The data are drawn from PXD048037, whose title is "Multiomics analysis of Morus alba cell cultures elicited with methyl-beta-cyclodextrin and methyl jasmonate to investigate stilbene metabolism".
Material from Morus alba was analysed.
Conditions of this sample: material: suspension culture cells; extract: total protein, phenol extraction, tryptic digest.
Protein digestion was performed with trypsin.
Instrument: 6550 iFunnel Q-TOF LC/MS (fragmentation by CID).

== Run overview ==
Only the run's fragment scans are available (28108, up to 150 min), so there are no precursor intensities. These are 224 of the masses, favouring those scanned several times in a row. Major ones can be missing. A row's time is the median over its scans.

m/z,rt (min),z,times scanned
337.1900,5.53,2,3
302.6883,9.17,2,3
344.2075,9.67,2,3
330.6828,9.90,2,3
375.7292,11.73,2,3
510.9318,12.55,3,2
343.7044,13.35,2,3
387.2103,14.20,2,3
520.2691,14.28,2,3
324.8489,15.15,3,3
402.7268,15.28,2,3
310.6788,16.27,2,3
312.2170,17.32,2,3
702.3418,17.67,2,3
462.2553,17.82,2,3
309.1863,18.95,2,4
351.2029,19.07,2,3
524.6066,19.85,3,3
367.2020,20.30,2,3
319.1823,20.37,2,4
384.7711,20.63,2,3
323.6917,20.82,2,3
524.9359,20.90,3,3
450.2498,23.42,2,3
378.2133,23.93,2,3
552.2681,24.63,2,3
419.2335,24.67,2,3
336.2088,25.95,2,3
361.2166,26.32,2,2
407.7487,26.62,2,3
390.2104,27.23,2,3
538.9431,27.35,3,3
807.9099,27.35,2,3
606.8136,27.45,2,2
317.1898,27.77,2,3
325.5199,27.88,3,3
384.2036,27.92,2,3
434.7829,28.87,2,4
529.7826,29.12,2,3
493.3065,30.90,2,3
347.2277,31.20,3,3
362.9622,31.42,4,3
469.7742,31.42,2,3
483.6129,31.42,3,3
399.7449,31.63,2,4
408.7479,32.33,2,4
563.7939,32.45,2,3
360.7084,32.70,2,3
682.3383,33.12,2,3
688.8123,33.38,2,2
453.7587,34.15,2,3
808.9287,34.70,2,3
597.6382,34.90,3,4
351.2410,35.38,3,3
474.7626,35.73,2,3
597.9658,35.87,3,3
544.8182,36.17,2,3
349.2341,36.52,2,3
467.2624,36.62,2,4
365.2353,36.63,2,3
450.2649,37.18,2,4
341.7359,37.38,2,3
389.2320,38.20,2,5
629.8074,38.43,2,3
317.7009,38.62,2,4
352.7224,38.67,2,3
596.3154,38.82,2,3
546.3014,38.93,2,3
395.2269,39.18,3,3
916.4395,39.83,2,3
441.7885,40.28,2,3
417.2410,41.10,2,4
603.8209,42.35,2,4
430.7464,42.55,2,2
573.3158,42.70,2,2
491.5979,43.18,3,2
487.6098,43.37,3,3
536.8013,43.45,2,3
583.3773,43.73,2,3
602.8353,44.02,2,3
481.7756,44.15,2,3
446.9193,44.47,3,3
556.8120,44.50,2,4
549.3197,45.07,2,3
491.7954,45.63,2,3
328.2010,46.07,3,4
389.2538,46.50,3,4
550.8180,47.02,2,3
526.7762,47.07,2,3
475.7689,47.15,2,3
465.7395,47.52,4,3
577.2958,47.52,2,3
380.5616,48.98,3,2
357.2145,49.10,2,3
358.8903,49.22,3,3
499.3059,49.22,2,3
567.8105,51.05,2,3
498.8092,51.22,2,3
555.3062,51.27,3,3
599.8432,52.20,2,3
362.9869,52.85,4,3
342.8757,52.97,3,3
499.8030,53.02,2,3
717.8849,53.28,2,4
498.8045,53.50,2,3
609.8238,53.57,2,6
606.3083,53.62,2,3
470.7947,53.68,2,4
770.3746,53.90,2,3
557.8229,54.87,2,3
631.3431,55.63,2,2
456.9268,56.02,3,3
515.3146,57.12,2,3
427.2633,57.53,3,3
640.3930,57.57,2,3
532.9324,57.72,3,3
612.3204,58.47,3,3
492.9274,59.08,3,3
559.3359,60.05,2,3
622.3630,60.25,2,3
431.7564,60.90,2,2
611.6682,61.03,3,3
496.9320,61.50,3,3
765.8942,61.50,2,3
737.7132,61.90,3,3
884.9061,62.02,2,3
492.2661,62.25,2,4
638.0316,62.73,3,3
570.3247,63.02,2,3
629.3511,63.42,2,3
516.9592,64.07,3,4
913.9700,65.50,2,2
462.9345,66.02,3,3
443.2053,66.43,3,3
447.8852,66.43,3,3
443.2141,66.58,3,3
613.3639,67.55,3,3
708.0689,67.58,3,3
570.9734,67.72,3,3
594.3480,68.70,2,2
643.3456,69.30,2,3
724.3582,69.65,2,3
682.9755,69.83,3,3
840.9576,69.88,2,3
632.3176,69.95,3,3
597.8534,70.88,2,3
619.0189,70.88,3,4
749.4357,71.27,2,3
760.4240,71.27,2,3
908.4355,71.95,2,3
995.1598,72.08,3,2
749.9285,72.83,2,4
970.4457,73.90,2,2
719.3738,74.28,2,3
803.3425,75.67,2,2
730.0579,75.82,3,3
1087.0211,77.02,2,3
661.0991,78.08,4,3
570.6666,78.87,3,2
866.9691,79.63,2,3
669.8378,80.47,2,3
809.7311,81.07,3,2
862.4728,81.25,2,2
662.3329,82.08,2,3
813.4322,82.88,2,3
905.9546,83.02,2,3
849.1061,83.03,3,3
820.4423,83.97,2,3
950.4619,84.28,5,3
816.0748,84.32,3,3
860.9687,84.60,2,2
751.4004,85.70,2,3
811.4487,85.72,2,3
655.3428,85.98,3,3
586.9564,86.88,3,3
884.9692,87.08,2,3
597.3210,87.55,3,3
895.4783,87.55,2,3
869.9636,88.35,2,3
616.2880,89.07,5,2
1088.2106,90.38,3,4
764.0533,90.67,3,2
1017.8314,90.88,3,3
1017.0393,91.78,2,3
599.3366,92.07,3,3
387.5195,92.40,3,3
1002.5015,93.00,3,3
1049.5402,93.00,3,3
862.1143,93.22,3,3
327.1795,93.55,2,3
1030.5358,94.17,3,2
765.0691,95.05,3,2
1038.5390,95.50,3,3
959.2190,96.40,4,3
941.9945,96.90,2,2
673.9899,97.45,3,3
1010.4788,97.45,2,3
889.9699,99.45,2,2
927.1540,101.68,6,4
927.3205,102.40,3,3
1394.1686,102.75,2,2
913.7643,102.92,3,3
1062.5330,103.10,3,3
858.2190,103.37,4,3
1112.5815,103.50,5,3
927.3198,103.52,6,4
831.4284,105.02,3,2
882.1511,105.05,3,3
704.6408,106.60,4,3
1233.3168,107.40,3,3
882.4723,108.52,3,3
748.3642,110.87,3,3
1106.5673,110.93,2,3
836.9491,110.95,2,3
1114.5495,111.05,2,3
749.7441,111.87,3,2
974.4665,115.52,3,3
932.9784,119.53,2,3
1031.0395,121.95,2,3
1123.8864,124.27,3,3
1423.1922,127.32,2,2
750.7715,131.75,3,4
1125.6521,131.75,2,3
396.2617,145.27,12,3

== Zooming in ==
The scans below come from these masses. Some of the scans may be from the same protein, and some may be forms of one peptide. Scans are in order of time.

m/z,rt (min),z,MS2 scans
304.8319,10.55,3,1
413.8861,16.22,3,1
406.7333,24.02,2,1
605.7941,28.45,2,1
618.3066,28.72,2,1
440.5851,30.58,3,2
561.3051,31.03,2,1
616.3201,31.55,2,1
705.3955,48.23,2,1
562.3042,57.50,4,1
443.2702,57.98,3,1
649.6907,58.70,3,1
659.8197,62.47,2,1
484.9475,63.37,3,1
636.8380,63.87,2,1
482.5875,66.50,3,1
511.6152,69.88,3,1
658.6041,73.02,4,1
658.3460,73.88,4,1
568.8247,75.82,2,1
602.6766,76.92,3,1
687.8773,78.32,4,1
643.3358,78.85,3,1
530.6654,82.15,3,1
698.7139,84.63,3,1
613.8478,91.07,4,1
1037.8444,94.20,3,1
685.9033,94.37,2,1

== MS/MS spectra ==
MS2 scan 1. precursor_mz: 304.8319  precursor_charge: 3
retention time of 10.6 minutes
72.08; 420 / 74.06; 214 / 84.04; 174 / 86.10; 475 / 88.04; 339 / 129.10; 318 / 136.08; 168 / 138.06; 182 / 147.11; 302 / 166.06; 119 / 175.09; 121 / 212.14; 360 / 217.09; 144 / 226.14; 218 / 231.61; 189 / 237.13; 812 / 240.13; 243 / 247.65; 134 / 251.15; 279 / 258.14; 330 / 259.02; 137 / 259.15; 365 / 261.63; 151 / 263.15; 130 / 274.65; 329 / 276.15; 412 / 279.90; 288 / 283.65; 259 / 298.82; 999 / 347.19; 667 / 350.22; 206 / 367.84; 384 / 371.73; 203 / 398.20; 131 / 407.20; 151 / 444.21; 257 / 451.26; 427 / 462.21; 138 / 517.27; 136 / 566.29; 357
Top hit: VHITDAEK (0.99)
Explained peaks:
- y_1, 147.11
- y_1^2, 74.06
- y_2, 276.15
- y_3, 347.19
- y_4, 462.21
- y_4^2, 231.61
- y_7^2, 407.20
- b_2, 237.13
- b_3, 350.22
- b_4, 451.26
- b_4^2, 226.14
- b_5, 566.29
- b_5^2, 283.65
- y_1-18, 129.10
- y_2-18, 258.14
- y_4-18, 444.21
- y_7-18^2, 398.20
- p-18^3, 298.82
- HI internal, 251.15
- imm(V), 72.08
- imm(E-18), 84.04
- imm(L/I), 86.10
- imm(D), 88.04

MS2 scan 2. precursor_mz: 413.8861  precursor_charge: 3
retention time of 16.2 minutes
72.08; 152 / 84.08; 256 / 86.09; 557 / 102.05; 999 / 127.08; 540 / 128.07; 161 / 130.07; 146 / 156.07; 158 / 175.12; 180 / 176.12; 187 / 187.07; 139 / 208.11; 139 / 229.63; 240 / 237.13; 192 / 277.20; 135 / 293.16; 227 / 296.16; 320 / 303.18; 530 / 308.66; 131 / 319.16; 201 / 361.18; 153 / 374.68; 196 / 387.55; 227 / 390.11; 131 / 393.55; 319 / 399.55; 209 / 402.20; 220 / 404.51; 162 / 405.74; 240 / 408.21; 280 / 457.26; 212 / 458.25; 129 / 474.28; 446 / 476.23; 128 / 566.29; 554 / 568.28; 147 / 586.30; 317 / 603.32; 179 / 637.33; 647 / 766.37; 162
Against scan 1, the neutral mass is about 327.16 Da heavier. Shared peaks include scan 1's b_2 and b_5. Shifted by that mass: scan 1's y_1 to 474.28 (y_3 here), y_2 to 603.32 (y_4 here).
Top hit: VHITDAEK(carb)QR (0.90)
Explained peaks:
- y_2, 303.18
- y_3, 474.28
- y_4, 603.32
- b_2, 237.13
- b_5, 566.29
- b_6, 637.33
- b_6^2, 319.16
- b_7, 766.37
- y_3-17, 457.26
- y_4-17, 586.30
- y_4-18^2, 293.16
- p-17^3, 408.21
- DA internal, 187.07
- imm(V), 72.08
- imm(L/I), 86.09
- imm(E), 102.05

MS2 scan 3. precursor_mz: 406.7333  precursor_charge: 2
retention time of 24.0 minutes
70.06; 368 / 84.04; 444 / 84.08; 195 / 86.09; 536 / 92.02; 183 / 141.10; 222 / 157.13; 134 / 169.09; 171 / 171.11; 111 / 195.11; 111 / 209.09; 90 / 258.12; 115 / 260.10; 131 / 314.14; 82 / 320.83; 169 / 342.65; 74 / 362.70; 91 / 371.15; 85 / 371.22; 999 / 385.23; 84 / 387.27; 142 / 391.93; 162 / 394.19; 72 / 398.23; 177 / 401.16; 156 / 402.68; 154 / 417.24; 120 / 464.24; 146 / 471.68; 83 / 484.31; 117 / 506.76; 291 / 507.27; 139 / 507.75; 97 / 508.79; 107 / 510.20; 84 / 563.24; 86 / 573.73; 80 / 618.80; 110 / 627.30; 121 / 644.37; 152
Top hit: APNIIER (0.75) / other (0.25)
Explained peaks:
- y_3, 417.24
- y_5, 644.37
- y_6^2, 371.22
- b_2, 169.09
- y_6-17^2, 362.70
- a_2, 141.10
- p-17^2, 398.23
- imm(P), 70.06
- imm(L/I), 86.09

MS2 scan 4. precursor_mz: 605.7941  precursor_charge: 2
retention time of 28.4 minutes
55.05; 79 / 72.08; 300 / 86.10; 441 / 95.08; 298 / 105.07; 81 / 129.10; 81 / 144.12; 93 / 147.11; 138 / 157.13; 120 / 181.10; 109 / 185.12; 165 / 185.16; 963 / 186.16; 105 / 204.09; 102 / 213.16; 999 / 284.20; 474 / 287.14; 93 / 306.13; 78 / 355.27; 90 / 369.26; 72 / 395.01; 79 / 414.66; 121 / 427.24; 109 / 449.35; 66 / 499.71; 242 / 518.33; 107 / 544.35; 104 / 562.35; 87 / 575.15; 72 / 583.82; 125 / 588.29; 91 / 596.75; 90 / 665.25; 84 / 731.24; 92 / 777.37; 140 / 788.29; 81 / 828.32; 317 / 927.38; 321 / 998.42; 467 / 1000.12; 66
Top hit: VIAVYC(cam)DENK (0.99)
Explained peaks:
- y_1, 147.11
- y_5, 665.25
- y_6, 828.32
- y_6^2, 414.66
- y_7, 927.38
- y_8, 998.42
- y_8^2, 499.71
- b_2, 213.16
- b_3, 284.20
- y_1-18, 129.10
- a_2, 185.16
- imm(V), 72.08
- imm(L/I), 86.10

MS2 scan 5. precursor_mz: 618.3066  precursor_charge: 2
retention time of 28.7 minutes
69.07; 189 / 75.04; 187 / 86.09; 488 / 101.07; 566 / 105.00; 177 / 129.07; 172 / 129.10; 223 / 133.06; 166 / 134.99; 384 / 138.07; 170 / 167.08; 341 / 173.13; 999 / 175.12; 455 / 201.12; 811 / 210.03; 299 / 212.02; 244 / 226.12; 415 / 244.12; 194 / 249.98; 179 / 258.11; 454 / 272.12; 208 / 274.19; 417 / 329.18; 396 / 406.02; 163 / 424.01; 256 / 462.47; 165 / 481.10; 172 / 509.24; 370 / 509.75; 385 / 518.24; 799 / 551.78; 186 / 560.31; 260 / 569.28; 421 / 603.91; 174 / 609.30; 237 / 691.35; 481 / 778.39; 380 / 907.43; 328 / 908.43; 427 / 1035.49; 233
Top hit: SIQESSNCIVR (0.99)
Explained peaks:
- y_1, 175.12
- y_2, 274.19
- y_6, 691.35
- y_7, 778.39
- y_8, 907.43
- y_9, 1035.49
- y_9^2, 518.24
- b_2, 201.12
- b_3, 329.18
- y_9-18^2, 509.24
- a_2, 173.13
- p-18^2, 609.30
- QE internal, 258.11
- imm(L/I), 86.09
- y_9-18^2 iso1, 509.75

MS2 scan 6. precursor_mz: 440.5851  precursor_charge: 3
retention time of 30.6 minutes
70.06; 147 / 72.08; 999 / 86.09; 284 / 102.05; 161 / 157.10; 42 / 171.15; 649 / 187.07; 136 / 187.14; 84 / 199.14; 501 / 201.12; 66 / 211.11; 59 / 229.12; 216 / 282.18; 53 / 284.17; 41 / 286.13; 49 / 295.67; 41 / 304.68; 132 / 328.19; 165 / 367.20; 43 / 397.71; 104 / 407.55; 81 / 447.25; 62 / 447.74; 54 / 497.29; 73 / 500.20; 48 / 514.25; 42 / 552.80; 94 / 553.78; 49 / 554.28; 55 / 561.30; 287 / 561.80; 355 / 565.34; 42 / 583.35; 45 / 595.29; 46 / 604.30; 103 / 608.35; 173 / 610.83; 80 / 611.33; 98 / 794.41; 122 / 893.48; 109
Top hit: VVEVVGEPAGVHK (0.99)
Explained peaks:
- y_2, 284.17
- y_6, 608.35
- y_6^2, 304.68
- y_8, 794.41
- y_8^2, 397.71
- y_9, 893.48
- y_9^2, 447.25
- y_11^2, 561.30
- y_12^2, 610.83
- b_2, 199.14
- b_3, 328.19
- b_6, 583.35
- y_11-17^2, 552.80
- b_6-18, 565.34
- a_2, 171.15
- VG internal, 157.10
- GE internal, 187.07
- VE-28 internal, 201.12
- VE-18 internal, 211.11
- VE internal, 229.12
- imm(P), 70.06
- imm(V), 72.08
- y_11^2 iso1, 561.80
- y_12^2 iso1, 611.33

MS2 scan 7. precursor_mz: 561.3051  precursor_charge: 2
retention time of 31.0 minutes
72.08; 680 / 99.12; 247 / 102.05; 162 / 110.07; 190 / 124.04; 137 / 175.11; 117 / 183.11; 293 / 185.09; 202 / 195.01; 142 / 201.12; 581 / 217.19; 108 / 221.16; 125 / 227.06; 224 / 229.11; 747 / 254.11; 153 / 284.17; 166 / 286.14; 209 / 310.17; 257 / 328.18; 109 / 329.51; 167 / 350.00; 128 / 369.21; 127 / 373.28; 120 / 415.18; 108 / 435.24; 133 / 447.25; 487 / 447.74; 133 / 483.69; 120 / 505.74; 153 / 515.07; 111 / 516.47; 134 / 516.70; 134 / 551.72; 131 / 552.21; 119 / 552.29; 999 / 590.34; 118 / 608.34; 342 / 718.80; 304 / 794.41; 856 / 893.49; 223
Relative to scan 6, this peptide measures about 198.14 Da lighter. Shared peaks include scan 6's y_2, y_6, y_8, y_9 and y_9^2.
Top hit: EVVGEPAGVHK (0.95)
Explained peaks:
- y_2, 284.17
- y_6, 608.34
- y_7^2, 369.21
- y_8, 794.41
- y_9, 893.49
- y_9^2, 447.25
- b_2, 229.11
- b_3, 328.18
- b_3-18, 310.17
- a_2, 201.12
- p-18^2, 552.29
- imm(V), 72.08

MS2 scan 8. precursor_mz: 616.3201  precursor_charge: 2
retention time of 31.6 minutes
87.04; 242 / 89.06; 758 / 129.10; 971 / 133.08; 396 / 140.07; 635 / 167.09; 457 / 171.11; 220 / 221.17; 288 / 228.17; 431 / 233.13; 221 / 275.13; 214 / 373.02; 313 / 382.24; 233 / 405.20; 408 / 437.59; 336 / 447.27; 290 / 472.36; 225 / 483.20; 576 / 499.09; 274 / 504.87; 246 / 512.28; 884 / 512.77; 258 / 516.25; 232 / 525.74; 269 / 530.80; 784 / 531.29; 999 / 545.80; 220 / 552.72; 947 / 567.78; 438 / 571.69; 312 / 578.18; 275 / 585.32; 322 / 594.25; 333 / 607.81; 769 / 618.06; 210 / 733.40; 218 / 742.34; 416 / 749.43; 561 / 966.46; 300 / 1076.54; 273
Top hit: (pyro)-QPHHGILAYGR (0.60) / other (0.40)
Explained peaks:
- y_7, 749.43
- y_9^2, 512.28
- b_4, 483.20
- p-17^2, 607.81

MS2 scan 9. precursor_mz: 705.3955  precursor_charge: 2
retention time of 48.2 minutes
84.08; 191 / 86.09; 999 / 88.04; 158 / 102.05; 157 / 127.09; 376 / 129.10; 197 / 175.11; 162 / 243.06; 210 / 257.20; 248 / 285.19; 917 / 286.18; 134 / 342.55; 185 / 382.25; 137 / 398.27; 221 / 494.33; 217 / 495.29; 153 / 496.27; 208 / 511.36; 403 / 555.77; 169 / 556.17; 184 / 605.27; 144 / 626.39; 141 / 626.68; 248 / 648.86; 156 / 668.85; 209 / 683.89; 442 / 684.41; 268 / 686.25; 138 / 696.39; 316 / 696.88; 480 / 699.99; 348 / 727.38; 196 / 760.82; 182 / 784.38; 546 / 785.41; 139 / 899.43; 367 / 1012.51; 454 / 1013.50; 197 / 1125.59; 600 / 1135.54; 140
Top hit: IK(carb)ILDGPPGTAER (0.35) / (carb)-IKILDGPPGTAER (0.05) / other (0.60)
Explained peaks (best match):
- y_7, 727.38
- y_8, 784.38
- y_9, 899.43
- y_10, 1012.51
- y_11, 1125.59
- y_12^2, 648.86
- b_2, 285.19
- b_3, 398.27
- b_4, 511.36
- b_5, 626.39
- b_4-17, 494.33
- a_2, 257.20
- p-18^2, 696.39
- p-17^2, 696.88
- imm(L/I), 86.09
- imm(E), 102.05

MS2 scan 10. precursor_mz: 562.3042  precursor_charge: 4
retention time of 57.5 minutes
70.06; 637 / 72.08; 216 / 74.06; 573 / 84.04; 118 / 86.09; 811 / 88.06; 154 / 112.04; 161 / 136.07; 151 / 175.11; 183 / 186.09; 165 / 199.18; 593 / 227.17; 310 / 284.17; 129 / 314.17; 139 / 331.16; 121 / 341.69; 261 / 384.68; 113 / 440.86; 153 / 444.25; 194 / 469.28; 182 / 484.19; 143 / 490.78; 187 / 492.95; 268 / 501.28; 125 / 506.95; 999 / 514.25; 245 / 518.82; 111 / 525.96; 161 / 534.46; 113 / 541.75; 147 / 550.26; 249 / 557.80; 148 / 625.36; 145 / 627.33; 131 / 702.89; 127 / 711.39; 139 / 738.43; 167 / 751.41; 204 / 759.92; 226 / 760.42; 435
Top hit: no peptide assigned

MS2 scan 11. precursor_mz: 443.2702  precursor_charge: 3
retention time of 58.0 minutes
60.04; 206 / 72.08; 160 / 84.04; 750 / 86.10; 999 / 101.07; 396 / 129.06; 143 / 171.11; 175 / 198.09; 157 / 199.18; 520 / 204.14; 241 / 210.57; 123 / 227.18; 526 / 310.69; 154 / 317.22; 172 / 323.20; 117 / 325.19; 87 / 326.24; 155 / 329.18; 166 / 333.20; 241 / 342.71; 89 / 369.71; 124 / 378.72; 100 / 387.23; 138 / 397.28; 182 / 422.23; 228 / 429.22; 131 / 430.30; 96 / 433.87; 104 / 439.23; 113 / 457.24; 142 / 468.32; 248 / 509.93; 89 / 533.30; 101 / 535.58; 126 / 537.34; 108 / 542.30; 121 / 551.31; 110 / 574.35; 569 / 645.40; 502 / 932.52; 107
Top hit: LLVAASQAGSLIGK (0.99)
Explained peaks:
- y_2, 204.14
- y_3, 317.22
- y_4, 430.30
- y_6, 574.35
- y_7, 645.40
- y_7^2, 323.20
- y_8^2, 387.23
- y_12^2, 551.31
- b_2, 227.18
- b_3, 326.24
- b_4, 397.28
- b_5, 468.32
- y_8-17^2, 378.72
- y_9-17^2, 422.23
- y_12-18^2, 542.30
- b_6-18, 537.34
- a_2, 199.18
- AG internal, 129.06
- VA internal, 171.11
- imm(S), 60.04
- imm(V), 72.08
- imm(Q-17), 84.04
- imm(L/I), 86.10
- imm(Q), 101.07

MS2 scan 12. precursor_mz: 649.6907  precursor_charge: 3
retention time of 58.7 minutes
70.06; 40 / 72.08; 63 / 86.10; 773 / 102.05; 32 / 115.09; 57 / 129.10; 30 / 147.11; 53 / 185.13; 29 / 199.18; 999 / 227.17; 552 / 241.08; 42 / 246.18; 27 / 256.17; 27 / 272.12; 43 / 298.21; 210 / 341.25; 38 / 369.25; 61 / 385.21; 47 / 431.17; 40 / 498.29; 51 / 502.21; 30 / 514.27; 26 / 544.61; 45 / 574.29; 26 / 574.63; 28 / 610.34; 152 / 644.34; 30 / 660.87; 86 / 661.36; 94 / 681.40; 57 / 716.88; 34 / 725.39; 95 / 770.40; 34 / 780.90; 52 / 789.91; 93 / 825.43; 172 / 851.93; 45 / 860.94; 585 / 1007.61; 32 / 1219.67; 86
Top hit: LIAAEETPDGGLVGHLQVK (0.99)
Explained peaks:
- y_1, 147.11
- y_2, 246.18
- y_6, 681.40
- y_10, 1007.61
- y_12, 1219.67
- y_12^2, 610.34
- y_13^2, 660.87
- y_14^2, 725.39
- y_15^2, 789.91
- y_17^2, 860.94
- b_2, 227.17
- b_3, 298.21
- b_4, 369.25
- b_5, 498.29
- b_8, 825.43
- y_1-18, 129.10
- y_14-17^2, 716.88
- y_15-18^2, 780.90
- y_17-18^2, 851.93
- a_2, 199.18
- a_4, 341.25
- IA internal, 185.13
- AAE internal, 272.12
- IAAE internal, 385.21
- imm(P), 70.06
- imm(V), 72.08
- imm(L/I), 86.10
- imm(E), 102.05
- y_13^2 iso1, 661.36

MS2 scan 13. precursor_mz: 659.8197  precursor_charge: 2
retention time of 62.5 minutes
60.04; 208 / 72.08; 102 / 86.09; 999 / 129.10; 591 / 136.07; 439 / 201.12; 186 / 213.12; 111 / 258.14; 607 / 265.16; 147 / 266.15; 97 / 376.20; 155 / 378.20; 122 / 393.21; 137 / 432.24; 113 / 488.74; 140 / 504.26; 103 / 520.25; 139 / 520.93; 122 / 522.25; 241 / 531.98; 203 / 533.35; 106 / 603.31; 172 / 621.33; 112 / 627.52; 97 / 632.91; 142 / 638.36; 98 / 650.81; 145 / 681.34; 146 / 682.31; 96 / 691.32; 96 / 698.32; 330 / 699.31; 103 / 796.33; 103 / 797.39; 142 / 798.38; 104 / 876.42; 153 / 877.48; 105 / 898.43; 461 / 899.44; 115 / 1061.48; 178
Top hit: SGLYTVGDFMTK (0.90)
Explained peaks:
- y_6, 698.32
- y_7, 797.39
- y_8, 898.43
- y_9, 1061.48
- b_3, 258.14
- b_5, 522.25
- b_6, 621.33
- y_1-18, 129.10
- b_5-18, 504.26
- b_6-18, 603.31
- p-18^2, 650.81
- TV internal, 201.12
- LYT internal, 378.20
- imm(V), 72.08
- imm(L/I), 86.09
- imm(Y), 136.07

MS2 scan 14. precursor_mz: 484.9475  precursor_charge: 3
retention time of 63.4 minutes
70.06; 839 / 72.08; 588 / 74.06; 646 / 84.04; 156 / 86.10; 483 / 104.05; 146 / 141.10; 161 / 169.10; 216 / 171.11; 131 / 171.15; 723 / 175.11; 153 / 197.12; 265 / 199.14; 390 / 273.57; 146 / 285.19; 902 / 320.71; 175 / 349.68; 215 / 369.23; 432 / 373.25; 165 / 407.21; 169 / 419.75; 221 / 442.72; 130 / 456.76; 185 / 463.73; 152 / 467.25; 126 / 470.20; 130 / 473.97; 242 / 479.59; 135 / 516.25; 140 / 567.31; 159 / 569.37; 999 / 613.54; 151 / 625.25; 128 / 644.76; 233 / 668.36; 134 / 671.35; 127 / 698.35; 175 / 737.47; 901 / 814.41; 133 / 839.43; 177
Top hit: VVGDLMTPAPVVVR (0.90)
Explained peaks:
- y_3, 373.25
- y_5, 569.37
- y_5^2, 285.19
- y_6^2, 320.71
- y_7, 737.47
- y_7^2, 369.23
- b_2, 199.14
- b_7-18, 698.35
- a_2, 171.15
- PA-28 internal, 141.10
- PA internal, 169.10
- imm(P), 70.06
- imm(V), 72.08
- imm(T), 74.06
- imm(L/I), 86.10
- imm(M), 104.05

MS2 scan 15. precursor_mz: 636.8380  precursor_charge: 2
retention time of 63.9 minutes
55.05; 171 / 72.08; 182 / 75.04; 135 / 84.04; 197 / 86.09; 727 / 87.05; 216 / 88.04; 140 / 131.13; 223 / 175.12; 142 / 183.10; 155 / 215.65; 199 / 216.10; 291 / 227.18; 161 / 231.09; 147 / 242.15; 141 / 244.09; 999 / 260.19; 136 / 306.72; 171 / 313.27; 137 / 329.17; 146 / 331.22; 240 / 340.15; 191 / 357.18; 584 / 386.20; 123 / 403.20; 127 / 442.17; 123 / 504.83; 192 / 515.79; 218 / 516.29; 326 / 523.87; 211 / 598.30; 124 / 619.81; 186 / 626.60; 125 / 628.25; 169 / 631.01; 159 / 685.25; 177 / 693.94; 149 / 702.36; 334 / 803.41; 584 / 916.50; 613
Top hit: NEILTWINNR (0.99)
Explained peaks:
- y_1, 175.12
- y_3, 403.20
- y_4, 516.29
- y_5, 702.36
- y_6, 803.41
- y_7, 916.50
- b_2, 244.09
- b_3, 357.18
- b_3-17, 340.15
- a_1, 87.05
- a_2, 216.10
- IL internal, 227.18
- imm(L/I), 86.09

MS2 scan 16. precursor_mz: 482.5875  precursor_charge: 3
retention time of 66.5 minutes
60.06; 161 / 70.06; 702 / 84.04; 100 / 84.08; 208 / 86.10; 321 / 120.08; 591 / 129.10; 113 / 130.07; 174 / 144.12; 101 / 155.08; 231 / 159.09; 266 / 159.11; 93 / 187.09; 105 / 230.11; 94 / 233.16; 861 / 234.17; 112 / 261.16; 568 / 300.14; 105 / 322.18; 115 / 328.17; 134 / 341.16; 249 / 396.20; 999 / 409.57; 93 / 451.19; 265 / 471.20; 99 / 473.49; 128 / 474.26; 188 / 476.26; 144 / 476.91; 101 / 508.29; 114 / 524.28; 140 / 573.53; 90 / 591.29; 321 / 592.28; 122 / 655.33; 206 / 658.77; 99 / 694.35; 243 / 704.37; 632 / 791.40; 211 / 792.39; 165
Top hit: KWPGWPGESVFR (0.90)
Explained peaks:
- y_4, 508.29
- y_6, 694.35
- y_7, 791.40
- y_7^2, 396.20
- b_5, 655.33
- b_5^2, 328.17
- p-17^3, 476.91
- WPG internal, 341.16
- imm(P), 70.06
- imm(E-18), 84.04
- imm(K-17), 84.08
- imm(F), 120.08
- imm(W), 159.09

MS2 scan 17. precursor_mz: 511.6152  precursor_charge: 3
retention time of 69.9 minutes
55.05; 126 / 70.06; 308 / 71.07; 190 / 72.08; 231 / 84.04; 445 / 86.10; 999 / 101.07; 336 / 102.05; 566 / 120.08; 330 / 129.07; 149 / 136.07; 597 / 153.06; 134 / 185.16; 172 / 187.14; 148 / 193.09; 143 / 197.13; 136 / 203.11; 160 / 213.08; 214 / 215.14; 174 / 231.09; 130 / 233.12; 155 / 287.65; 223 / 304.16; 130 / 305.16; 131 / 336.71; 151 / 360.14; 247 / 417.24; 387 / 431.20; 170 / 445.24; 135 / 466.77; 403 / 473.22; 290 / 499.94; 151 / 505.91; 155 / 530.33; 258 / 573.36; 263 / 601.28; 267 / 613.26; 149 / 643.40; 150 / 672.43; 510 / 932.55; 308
Top hit: TEELQPYVLDVVK (0.99)
Explained peaks:
- y_5, 573.36
- y_6, 672.43
- y_8, 932.55
- y_8^2, 466.77
- b_2, 231.09
- b_3, 360.14
- b_4, 473.22
- b_5, 601.28
- b_2-18, 213.08
- imm(P), 70.06
- imm(V), 72.08
- imm(E-18), 84.04
- imm(L/I), 86.10
- imm(Q), 101.07
- imm(Y), 136.07

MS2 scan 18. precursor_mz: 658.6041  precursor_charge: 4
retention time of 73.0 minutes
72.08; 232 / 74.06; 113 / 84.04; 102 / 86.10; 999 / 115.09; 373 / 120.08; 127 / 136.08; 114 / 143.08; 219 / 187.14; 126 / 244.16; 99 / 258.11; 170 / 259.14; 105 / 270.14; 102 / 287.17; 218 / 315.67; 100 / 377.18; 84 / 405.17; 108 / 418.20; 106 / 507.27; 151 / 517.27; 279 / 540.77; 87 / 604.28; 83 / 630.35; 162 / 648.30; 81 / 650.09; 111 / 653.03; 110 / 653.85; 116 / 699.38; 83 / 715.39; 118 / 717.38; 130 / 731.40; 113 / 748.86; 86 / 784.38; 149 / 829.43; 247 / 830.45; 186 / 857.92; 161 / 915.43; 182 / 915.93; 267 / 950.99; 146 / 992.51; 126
Top hit: EHLHVVKPTTTVDEALETLVENR selected as M+1 (0.90)
Explained peaks:
- y_3, 418.20
- y_4, 517.27
- y_4^2, 259.14
- y_5, 630.35
- y_6, 731.40
- b_6, 715.39
- b_15^2, 829.43
- b_18-17^2, 992.51
- p-18^4, 653.85
- imm(V), 72.08
- imm(T), 74.06
- imm(E-18), 84.04
- imm(L/I), 86.10

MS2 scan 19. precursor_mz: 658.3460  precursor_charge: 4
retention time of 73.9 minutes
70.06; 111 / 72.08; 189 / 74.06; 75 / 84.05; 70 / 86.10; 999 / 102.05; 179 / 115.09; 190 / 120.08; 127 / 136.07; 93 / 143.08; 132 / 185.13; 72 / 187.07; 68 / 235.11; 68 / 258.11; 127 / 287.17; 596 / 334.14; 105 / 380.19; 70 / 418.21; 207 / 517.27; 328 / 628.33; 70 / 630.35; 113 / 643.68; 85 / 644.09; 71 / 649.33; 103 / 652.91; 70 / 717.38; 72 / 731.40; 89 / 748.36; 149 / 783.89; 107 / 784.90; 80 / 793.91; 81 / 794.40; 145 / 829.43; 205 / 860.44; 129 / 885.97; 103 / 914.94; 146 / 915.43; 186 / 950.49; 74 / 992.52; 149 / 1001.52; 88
Top hit: EHLHVVKPTTTVDEALETLVENR (0.90)
Explained peaks:
- y_3, 418.21
- y_4, 517.27
- y_5, 630.35
- y_6, 731.40
- y_7, 860.44
- b_3, 380.19
- b_14^2, 793.91
- b_15^2, 829.43
- b_16^2, 885.97
- b_17^2, 950.49
- b_14-18^2, 784.90
- a_1, 102.05
- AL internal, 185.13
- imm(P), 70.06
- imm(V), 72.08
- imm(T), 74.06
- imm(E-18), 84.05
- imm(L/I), 86.10

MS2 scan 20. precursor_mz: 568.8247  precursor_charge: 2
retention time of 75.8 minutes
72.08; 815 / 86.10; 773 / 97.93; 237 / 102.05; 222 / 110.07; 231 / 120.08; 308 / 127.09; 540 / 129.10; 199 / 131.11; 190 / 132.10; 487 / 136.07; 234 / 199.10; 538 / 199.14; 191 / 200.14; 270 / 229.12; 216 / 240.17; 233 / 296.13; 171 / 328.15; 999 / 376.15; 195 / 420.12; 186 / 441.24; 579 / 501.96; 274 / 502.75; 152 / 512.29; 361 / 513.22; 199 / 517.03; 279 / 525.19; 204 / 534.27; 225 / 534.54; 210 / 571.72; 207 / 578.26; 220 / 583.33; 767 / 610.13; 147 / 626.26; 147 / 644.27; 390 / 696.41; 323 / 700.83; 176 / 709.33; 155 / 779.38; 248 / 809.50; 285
Top hit: (fo)-AVELIASHLR (0.85) / other (0.15)
Explained peaks:
- y_4, 512.29
- y_5, 583.33
- y_6, 696.41
- y_7, 809.50
- b_2, 199.10
- b_3, 328.15
- b_4, 441.24
- VE internal, 229.12
- ASH internal, 296.13
- imm(V), 72.08
- imm(L/I), 86.10
- imm(E), 102.05
- imm(H), 110.07

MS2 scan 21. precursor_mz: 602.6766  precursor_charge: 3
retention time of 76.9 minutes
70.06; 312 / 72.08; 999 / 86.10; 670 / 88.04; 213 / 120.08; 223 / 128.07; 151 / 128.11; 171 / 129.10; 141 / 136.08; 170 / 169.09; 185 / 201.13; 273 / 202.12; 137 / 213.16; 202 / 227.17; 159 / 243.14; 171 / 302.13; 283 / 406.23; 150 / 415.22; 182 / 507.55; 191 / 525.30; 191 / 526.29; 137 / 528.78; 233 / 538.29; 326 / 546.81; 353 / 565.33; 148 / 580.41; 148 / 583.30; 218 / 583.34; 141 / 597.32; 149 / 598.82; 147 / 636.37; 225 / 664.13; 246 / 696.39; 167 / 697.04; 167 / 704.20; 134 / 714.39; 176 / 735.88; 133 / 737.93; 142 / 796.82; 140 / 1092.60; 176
Top hit: VTVSDVLPSTK(carb)AALSFK (0.40) / other (0.60)
Explained peaks:
- y_5, 565.33
- y_6, 636.37
- y_10, 1092.60
- y_10^2, 546.81
- b_2, 201.13
- b_7, 714.39
- y_1-18, 129.10
- y_10-17^2, 538.29
- b_6-18, 583.30
- b_7-18, 696.39
- VL internal, 213.16
- VSD internal, 302.13
- SDVL internal, 415.22
- imm(P), 70.06
- imm(V), 72.08
- imm(L/I), 86.10
- imm(D), 88.04
- imm(F), 120.08

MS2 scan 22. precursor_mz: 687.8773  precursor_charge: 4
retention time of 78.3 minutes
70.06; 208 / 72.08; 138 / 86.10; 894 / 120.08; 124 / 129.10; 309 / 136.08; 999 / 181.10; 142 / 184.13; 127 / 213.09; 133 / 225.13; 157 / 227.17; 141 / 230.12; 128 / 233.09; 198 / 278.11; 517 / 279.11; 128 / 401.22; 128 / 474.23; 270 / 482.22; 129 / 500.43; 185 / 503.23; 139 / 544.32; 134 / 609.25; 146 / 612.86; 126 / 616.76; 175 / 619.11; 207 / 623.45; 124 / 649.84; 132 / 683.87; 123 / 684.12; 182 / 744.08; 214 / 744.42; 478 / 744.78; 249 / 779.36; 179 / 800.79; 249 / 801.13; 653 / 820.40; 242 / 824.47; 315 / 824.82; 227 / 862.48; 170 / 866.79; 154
Top hit: YNAGISLNKPDFSAALLLTDKGQALK (0.60) / other (0.40)
Explained peaks:
- y_21^3, 744.08
- y_23^3, 800.79
- y_24^3, 824.47
- y_25^3, 862.48
- b_2, 278.11
- y_1-18, 129.10
- SAA internal, 230.12
- imm(P), 70.06
- imm(L/I), 86.10
- imm(F), 120.08
- imm(Y), 136.08
- y_21^3 iso1, 744.42
- y_23^3 iso1, 801.13

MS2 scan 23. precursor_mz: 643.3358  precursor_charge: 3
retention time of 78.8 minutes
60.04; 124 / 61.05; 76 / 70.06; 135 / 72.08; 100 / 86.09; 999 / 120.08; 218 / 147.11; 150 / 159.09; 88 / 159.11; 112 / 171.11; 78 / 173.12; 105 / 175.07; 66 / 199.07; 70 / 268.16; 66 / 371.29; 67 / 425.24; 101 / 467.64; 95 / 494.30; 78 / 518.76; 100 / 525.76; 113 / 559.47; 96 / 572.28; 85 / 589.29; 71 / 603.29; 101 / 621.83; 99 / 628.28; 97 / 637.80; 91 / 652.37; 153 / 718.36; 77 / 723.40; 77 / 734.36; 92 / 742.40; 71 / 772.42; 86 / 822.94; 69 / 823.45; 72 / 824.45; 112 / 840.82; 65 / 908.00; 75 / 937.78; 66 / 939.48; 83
Top hit: ELSLGGEVGFDTASASFIK (0.90)
Explained peaks:
- y_1, 147.11
- y_4, 494.30
- y_6, 652.37
- y_7, 723.40
- y_8, 824.45
- y_9, 939.48
- y_11^2, 572.28
- y_12^2, 621.83
- y_15-18^2, 734.36
- b_4-18, 425.24
- LG internal, 171.11
- imm(V), 72.08
- imm(L/I), 86.09
- imm(F), 120.08

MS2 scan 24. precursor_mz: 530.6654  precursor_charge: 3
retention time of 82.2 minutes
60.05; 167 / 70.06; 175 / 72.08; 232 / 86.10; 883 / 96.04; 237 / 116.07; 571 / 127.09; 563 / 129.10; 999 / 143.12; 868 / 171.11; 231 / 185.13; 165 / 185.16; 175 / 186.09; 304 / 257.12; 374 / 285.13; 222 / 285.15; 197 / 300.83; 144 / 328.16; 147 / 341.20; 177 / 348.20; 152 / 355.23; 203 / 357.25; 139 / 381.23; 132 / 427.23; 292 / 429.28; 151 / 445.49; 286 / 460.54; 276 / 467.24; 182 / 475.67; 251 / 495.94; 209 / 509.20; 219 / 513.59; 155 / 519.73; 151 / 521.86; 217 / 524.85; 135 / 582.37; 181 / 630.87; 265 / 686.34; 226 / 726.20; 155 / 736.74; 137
Top hit: AVNAAPKLGLALALK(carb)P (0.25) / AVNAAPK(carb)LGLALALKP (0.15) / other (0.60)
Explained peaks (best match):
- y_1, 116.07
- y_11^2, 582.37
- b_2, 171.11
- b_3, 285.15
- b_5, 427.23
- a_2, 143.12
- NAA internal, 257.12
- imm(P), 70.06
- imm(V), 72.08
- imm(L/I), 86.10

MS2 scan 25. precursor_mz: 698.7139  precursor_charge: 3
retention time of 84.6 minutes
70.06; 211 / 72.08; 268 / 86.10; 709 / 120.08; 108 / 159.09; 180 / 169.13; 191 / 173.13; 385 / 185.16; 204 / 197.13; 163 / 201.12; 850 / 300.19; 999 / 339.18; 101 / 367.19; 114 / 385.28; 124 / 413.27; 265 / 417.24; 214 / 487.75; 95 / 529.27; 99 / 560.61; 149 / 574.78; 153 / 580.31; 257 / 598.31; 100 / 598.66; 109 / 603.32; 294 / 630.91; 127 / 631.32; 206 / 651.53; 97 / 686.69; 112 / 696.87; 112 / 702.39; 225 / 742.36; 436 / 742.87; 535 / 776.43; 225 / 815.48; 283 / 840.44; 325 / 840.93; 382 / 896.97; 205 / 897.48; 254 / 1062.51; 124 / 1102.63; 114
Top hit: HTVEIPVSESSILVWEIR (0.90)
Explained peaks:
- y_3, 417.24
- y_4, 603.32
- y_5, 702.39
- y_6, 815.48
- y_9, 1102.63
- b_5, 580.31
- b_6^2, 339.18
- b_7, 776.43
- b_13^2, 696.87
- b_9-18^2, 487.75
- b_11-18^2, 574.78
- b_12-18^2, 631.32
- imm(P), 70.06
- imm(V), 72.08
- imm(L/I), 86.10
- imm(W), 159.09

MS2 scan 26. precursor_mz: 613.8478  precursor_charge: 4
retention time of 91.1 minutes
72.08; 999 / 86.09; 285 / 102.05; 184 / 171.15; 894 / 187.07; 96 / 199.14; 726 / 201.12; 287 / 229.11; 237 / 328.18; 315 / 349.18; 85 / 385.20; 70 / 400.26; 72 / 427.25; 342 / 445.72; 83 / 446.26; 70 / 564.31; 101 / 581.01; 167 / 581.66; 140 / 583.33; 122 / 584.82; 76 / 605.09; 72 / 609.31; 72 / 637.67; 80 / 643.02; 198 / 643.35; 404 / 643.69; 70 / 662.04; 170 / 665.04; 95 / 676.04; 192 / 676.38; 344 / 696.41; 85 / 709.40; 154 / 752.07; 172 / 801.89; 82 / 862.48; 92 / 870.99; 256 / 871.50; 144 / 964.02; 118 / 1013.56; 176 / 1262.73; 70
Top hit: VVEVVGEPAGVHK(carb)AVELIASHLR (0.30) / other (0.70)
Explained peaks:
- y_5, 583.33
- y_6, 696.41
- y_16^2, 870.99
- y_16^3, 581.01
- y_18^2, 964.02
- y_18^3, 643.02
- y_19^2, 1013.56
- y_19^3, 676.04
- y_21^3, 752.07
- y_21^4, 564.31
- b_2, 199.14
- b_3, 328.18
- b_4, 427.25
- y_11-17, 1262.73
- y_16-17^2, 862.48
- a_2, 171.15
- GE internal, 187.07
- VE-28 internal, 201.12
- VE internal, 229.11
- EVVG internal, 385.20
- imm(V), 72.08
- imm(L/I), 86.09
- imm(E), 102.05
- y_19^3 iso1, 676.38

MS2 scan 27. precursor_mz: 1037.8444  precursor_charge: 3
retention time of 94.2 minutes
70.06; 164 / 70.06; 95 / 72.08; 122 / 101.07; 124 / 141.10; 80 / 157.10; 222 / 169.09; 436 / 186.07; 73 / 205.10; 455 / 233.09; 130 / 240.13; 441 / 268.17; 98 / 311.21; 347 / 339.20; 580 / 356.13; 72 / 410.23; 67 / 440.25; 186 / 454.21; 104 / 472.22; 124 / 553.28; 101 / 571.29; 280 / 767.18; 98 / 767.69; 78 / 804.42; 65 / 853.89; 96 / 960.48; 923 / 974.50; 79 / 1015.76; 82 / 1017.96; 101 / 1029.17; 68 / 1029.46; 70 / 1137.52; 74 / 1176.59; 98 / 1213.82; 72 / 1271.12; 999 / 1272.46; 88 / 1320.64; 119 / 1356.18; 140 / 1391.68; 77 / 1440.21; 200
Top hit: unidentified

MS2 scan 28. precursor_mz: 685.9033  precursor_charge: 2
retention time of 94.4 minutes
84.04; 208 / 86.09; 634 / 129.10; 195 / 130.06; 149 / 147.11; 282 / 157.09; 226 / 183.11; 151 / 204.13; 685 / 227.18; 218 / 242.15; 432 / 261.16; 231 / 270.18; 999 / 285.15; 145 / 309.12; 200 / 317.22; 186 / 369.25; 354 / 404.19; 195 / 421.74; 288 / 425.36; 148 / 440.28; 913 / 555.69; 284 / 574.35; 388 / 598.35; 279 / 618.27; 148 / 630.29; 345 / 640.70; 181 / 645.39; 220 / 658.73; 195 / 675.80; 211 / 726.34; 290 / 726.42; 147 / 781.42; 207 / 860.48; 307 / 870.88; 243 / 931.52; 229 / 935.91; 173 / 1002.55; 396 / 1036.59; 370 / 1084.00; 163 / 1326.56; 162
Against scan 11, the neutral mass is about 43.00 Da heavier. Recurring here: that scan's y_2, y_3, y_6 and y_7. Shifted by that mass: scan 11's b_2 to 270.18, b_3 to 369.25, b_4 to 440.28.
Top hit: (carb)-LLVAASQAGSLIGK (0.90)
Explained peaks:
- y_1, 147.11
- y_2, 204.13
- y_3, 317.22
- y_6, 574.35
- y_7, 645.39
- y_9, 860.48
- y_10, 931.52
- y_11, 1002.55
- b_2, 270.18
- b_3, 369.25
- b_4, 440.28
- b_6, 598.35
- b_7, 726.42
- y_9-18^2, 421.74
- b_11-18, 1036.59
- a_1, 129.10
- VAA internal, 242.15
- imm(Q-17), 84.04
- imm(L/I), 86.09

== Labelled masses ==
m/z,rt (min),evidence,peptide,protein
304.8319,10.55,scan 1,VHITDAEK,alpha-D-xyloside xylohydrolase (W9SB70)
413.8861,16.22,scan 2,VHITDAEK(carb)QR,alpha-D-xyloside xylohydrolase (W9SB70)
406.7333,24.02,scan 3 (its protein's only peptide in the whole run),APNIIER (uncertain),"Uncharacterized protein (W9QE49), if the peptide is right (rests on one peptide)"
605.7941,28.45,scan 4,VIAVYC(cam)DENK,Eukaryotic peptide chain release factor GTP-binding subunit (W9SCB4)
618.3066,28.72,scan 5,SIQESSNCIVR,Poly(RC)-binding protein 1 (W9RHP7)
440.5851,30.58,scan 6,VVEVVGEPAGVHK,Poly(RC)-binding protein 1 (W9RHP7)
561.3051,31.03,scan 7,EVVGEPAGVHK,Poly(RC)-binding protein 1 (W9RHP7)
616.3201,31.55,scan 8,(pyro)-QPHHGILAYGR (uncertain),"Poly(RC)-binding protein 1 (W9RHP7), if the peptide is right"
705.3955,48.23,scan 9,IK(carb)ILDGPPGTAER (only a guess),"Poly(RC)-binding protein 1 (W9RHP7), if the peptide is right"
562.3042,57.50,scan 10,unknown,-
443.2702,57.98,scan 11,LLVAASQAGSLIGK,Poly(RC)-binding protein 1 (W9RHP7)
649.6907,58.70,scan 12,LIAAEETPDGGLVGHLQVK,alpha-D-xyloside xylohydrolase (W9SB70)
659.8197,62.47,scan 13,SGLYTVGDFMTK,CBS domain-containing protein CBSX1 (W9QU25)
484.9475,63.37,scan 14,VVGDLMTPAPVVVR,CBS domain-containing protein CBSX1 (W9QU25)
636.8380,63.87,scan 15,NEILTWINNR,Protein ATEB1 homolog 2 (W9QQ60)
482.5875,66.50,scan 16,KWPGWPGESVFR,Poly(RC)-binding protein 1 (W9RHP7)
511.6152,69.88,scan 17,TEELQPYVLDVVK,Aspartate aminotransferase (W9QJN2)
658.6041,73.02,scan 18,EHLHVVKPTTTVDEALETLVENR selected as M+1,CBS domain-containing protein CBSX1 (W9QU25)
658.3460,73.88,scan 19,EHLHVVKPTTTVDEALETLVENR,CBS domain-containing protein CBSX1 (W9QU25)
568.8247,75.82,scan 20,(fo)-AVELIASHLR,Poly(RC)-binding protein 1 (W9RHP7)
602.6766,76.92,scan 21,VTVSDVLPSTK(carb)AALSFK (only a guess),"Mitochondrial outer membrane protein porin 4 (W9T279), if the peptide is right"
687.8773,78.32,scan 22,YNAGISLNKPDFSAALLLTDKGQALK (uncertain),"Mitochondrial outer membrane protein porin 4 (W9T279), if the peptide is right"
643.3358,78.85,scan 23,ELSLGGEVGFDTASASFIK,Mitochondrial outer membrane protein porin 4 (W9T279)
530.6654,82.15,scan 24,AVNAAPKLGLALALK(carb)P (only a guess),"Mitochondrial outer membrane protein porin 4 (W9T279), if the peptide is right"
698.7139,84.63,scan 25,HTVEIPVSESSILVWEIR,Patellin-3 (W9RNQ0)
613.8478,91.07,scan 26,VVEVVGEPAGVHK(carb)AVELIASHLR (only a guess),"Poly(RC)-binding protein 1 (W9RHP7), if the peptide is right"
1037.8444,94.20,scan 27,unknown,-
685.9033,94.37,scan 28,(carb)-LLVAASQAGSLIGK,Poly(RC)-binding protein 1 (W9RHP7)

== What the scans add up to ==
- Scans 1, 2 and 12: 3 peptides of alpha-D-xyloside xylohydrolase (L484_014667, W9SB70, Morus notabilis). These scans cover residues 40-58 and 85-94 of its 932 residues.
- Scans 5, 6, 7, 11, 16, 20 and 28: 6 peptides of Poly(RC)-binding protein 1 (L484_024555, W9RHP7, Morus notabilis). These scans cover residues 62-73, 166-179, 186-196 and 213-235 of its 462 residues. Scans 8, 9 and 26 may belong here too.
- Scans 13, 14, 18 and 19: 3 peptides of CBS domain-containing protein CBSX1 (L484_007219, W9QU25, Morus notabilis). These scans cover residues 83-94, 96-118 and 181-194 of its 240 residues.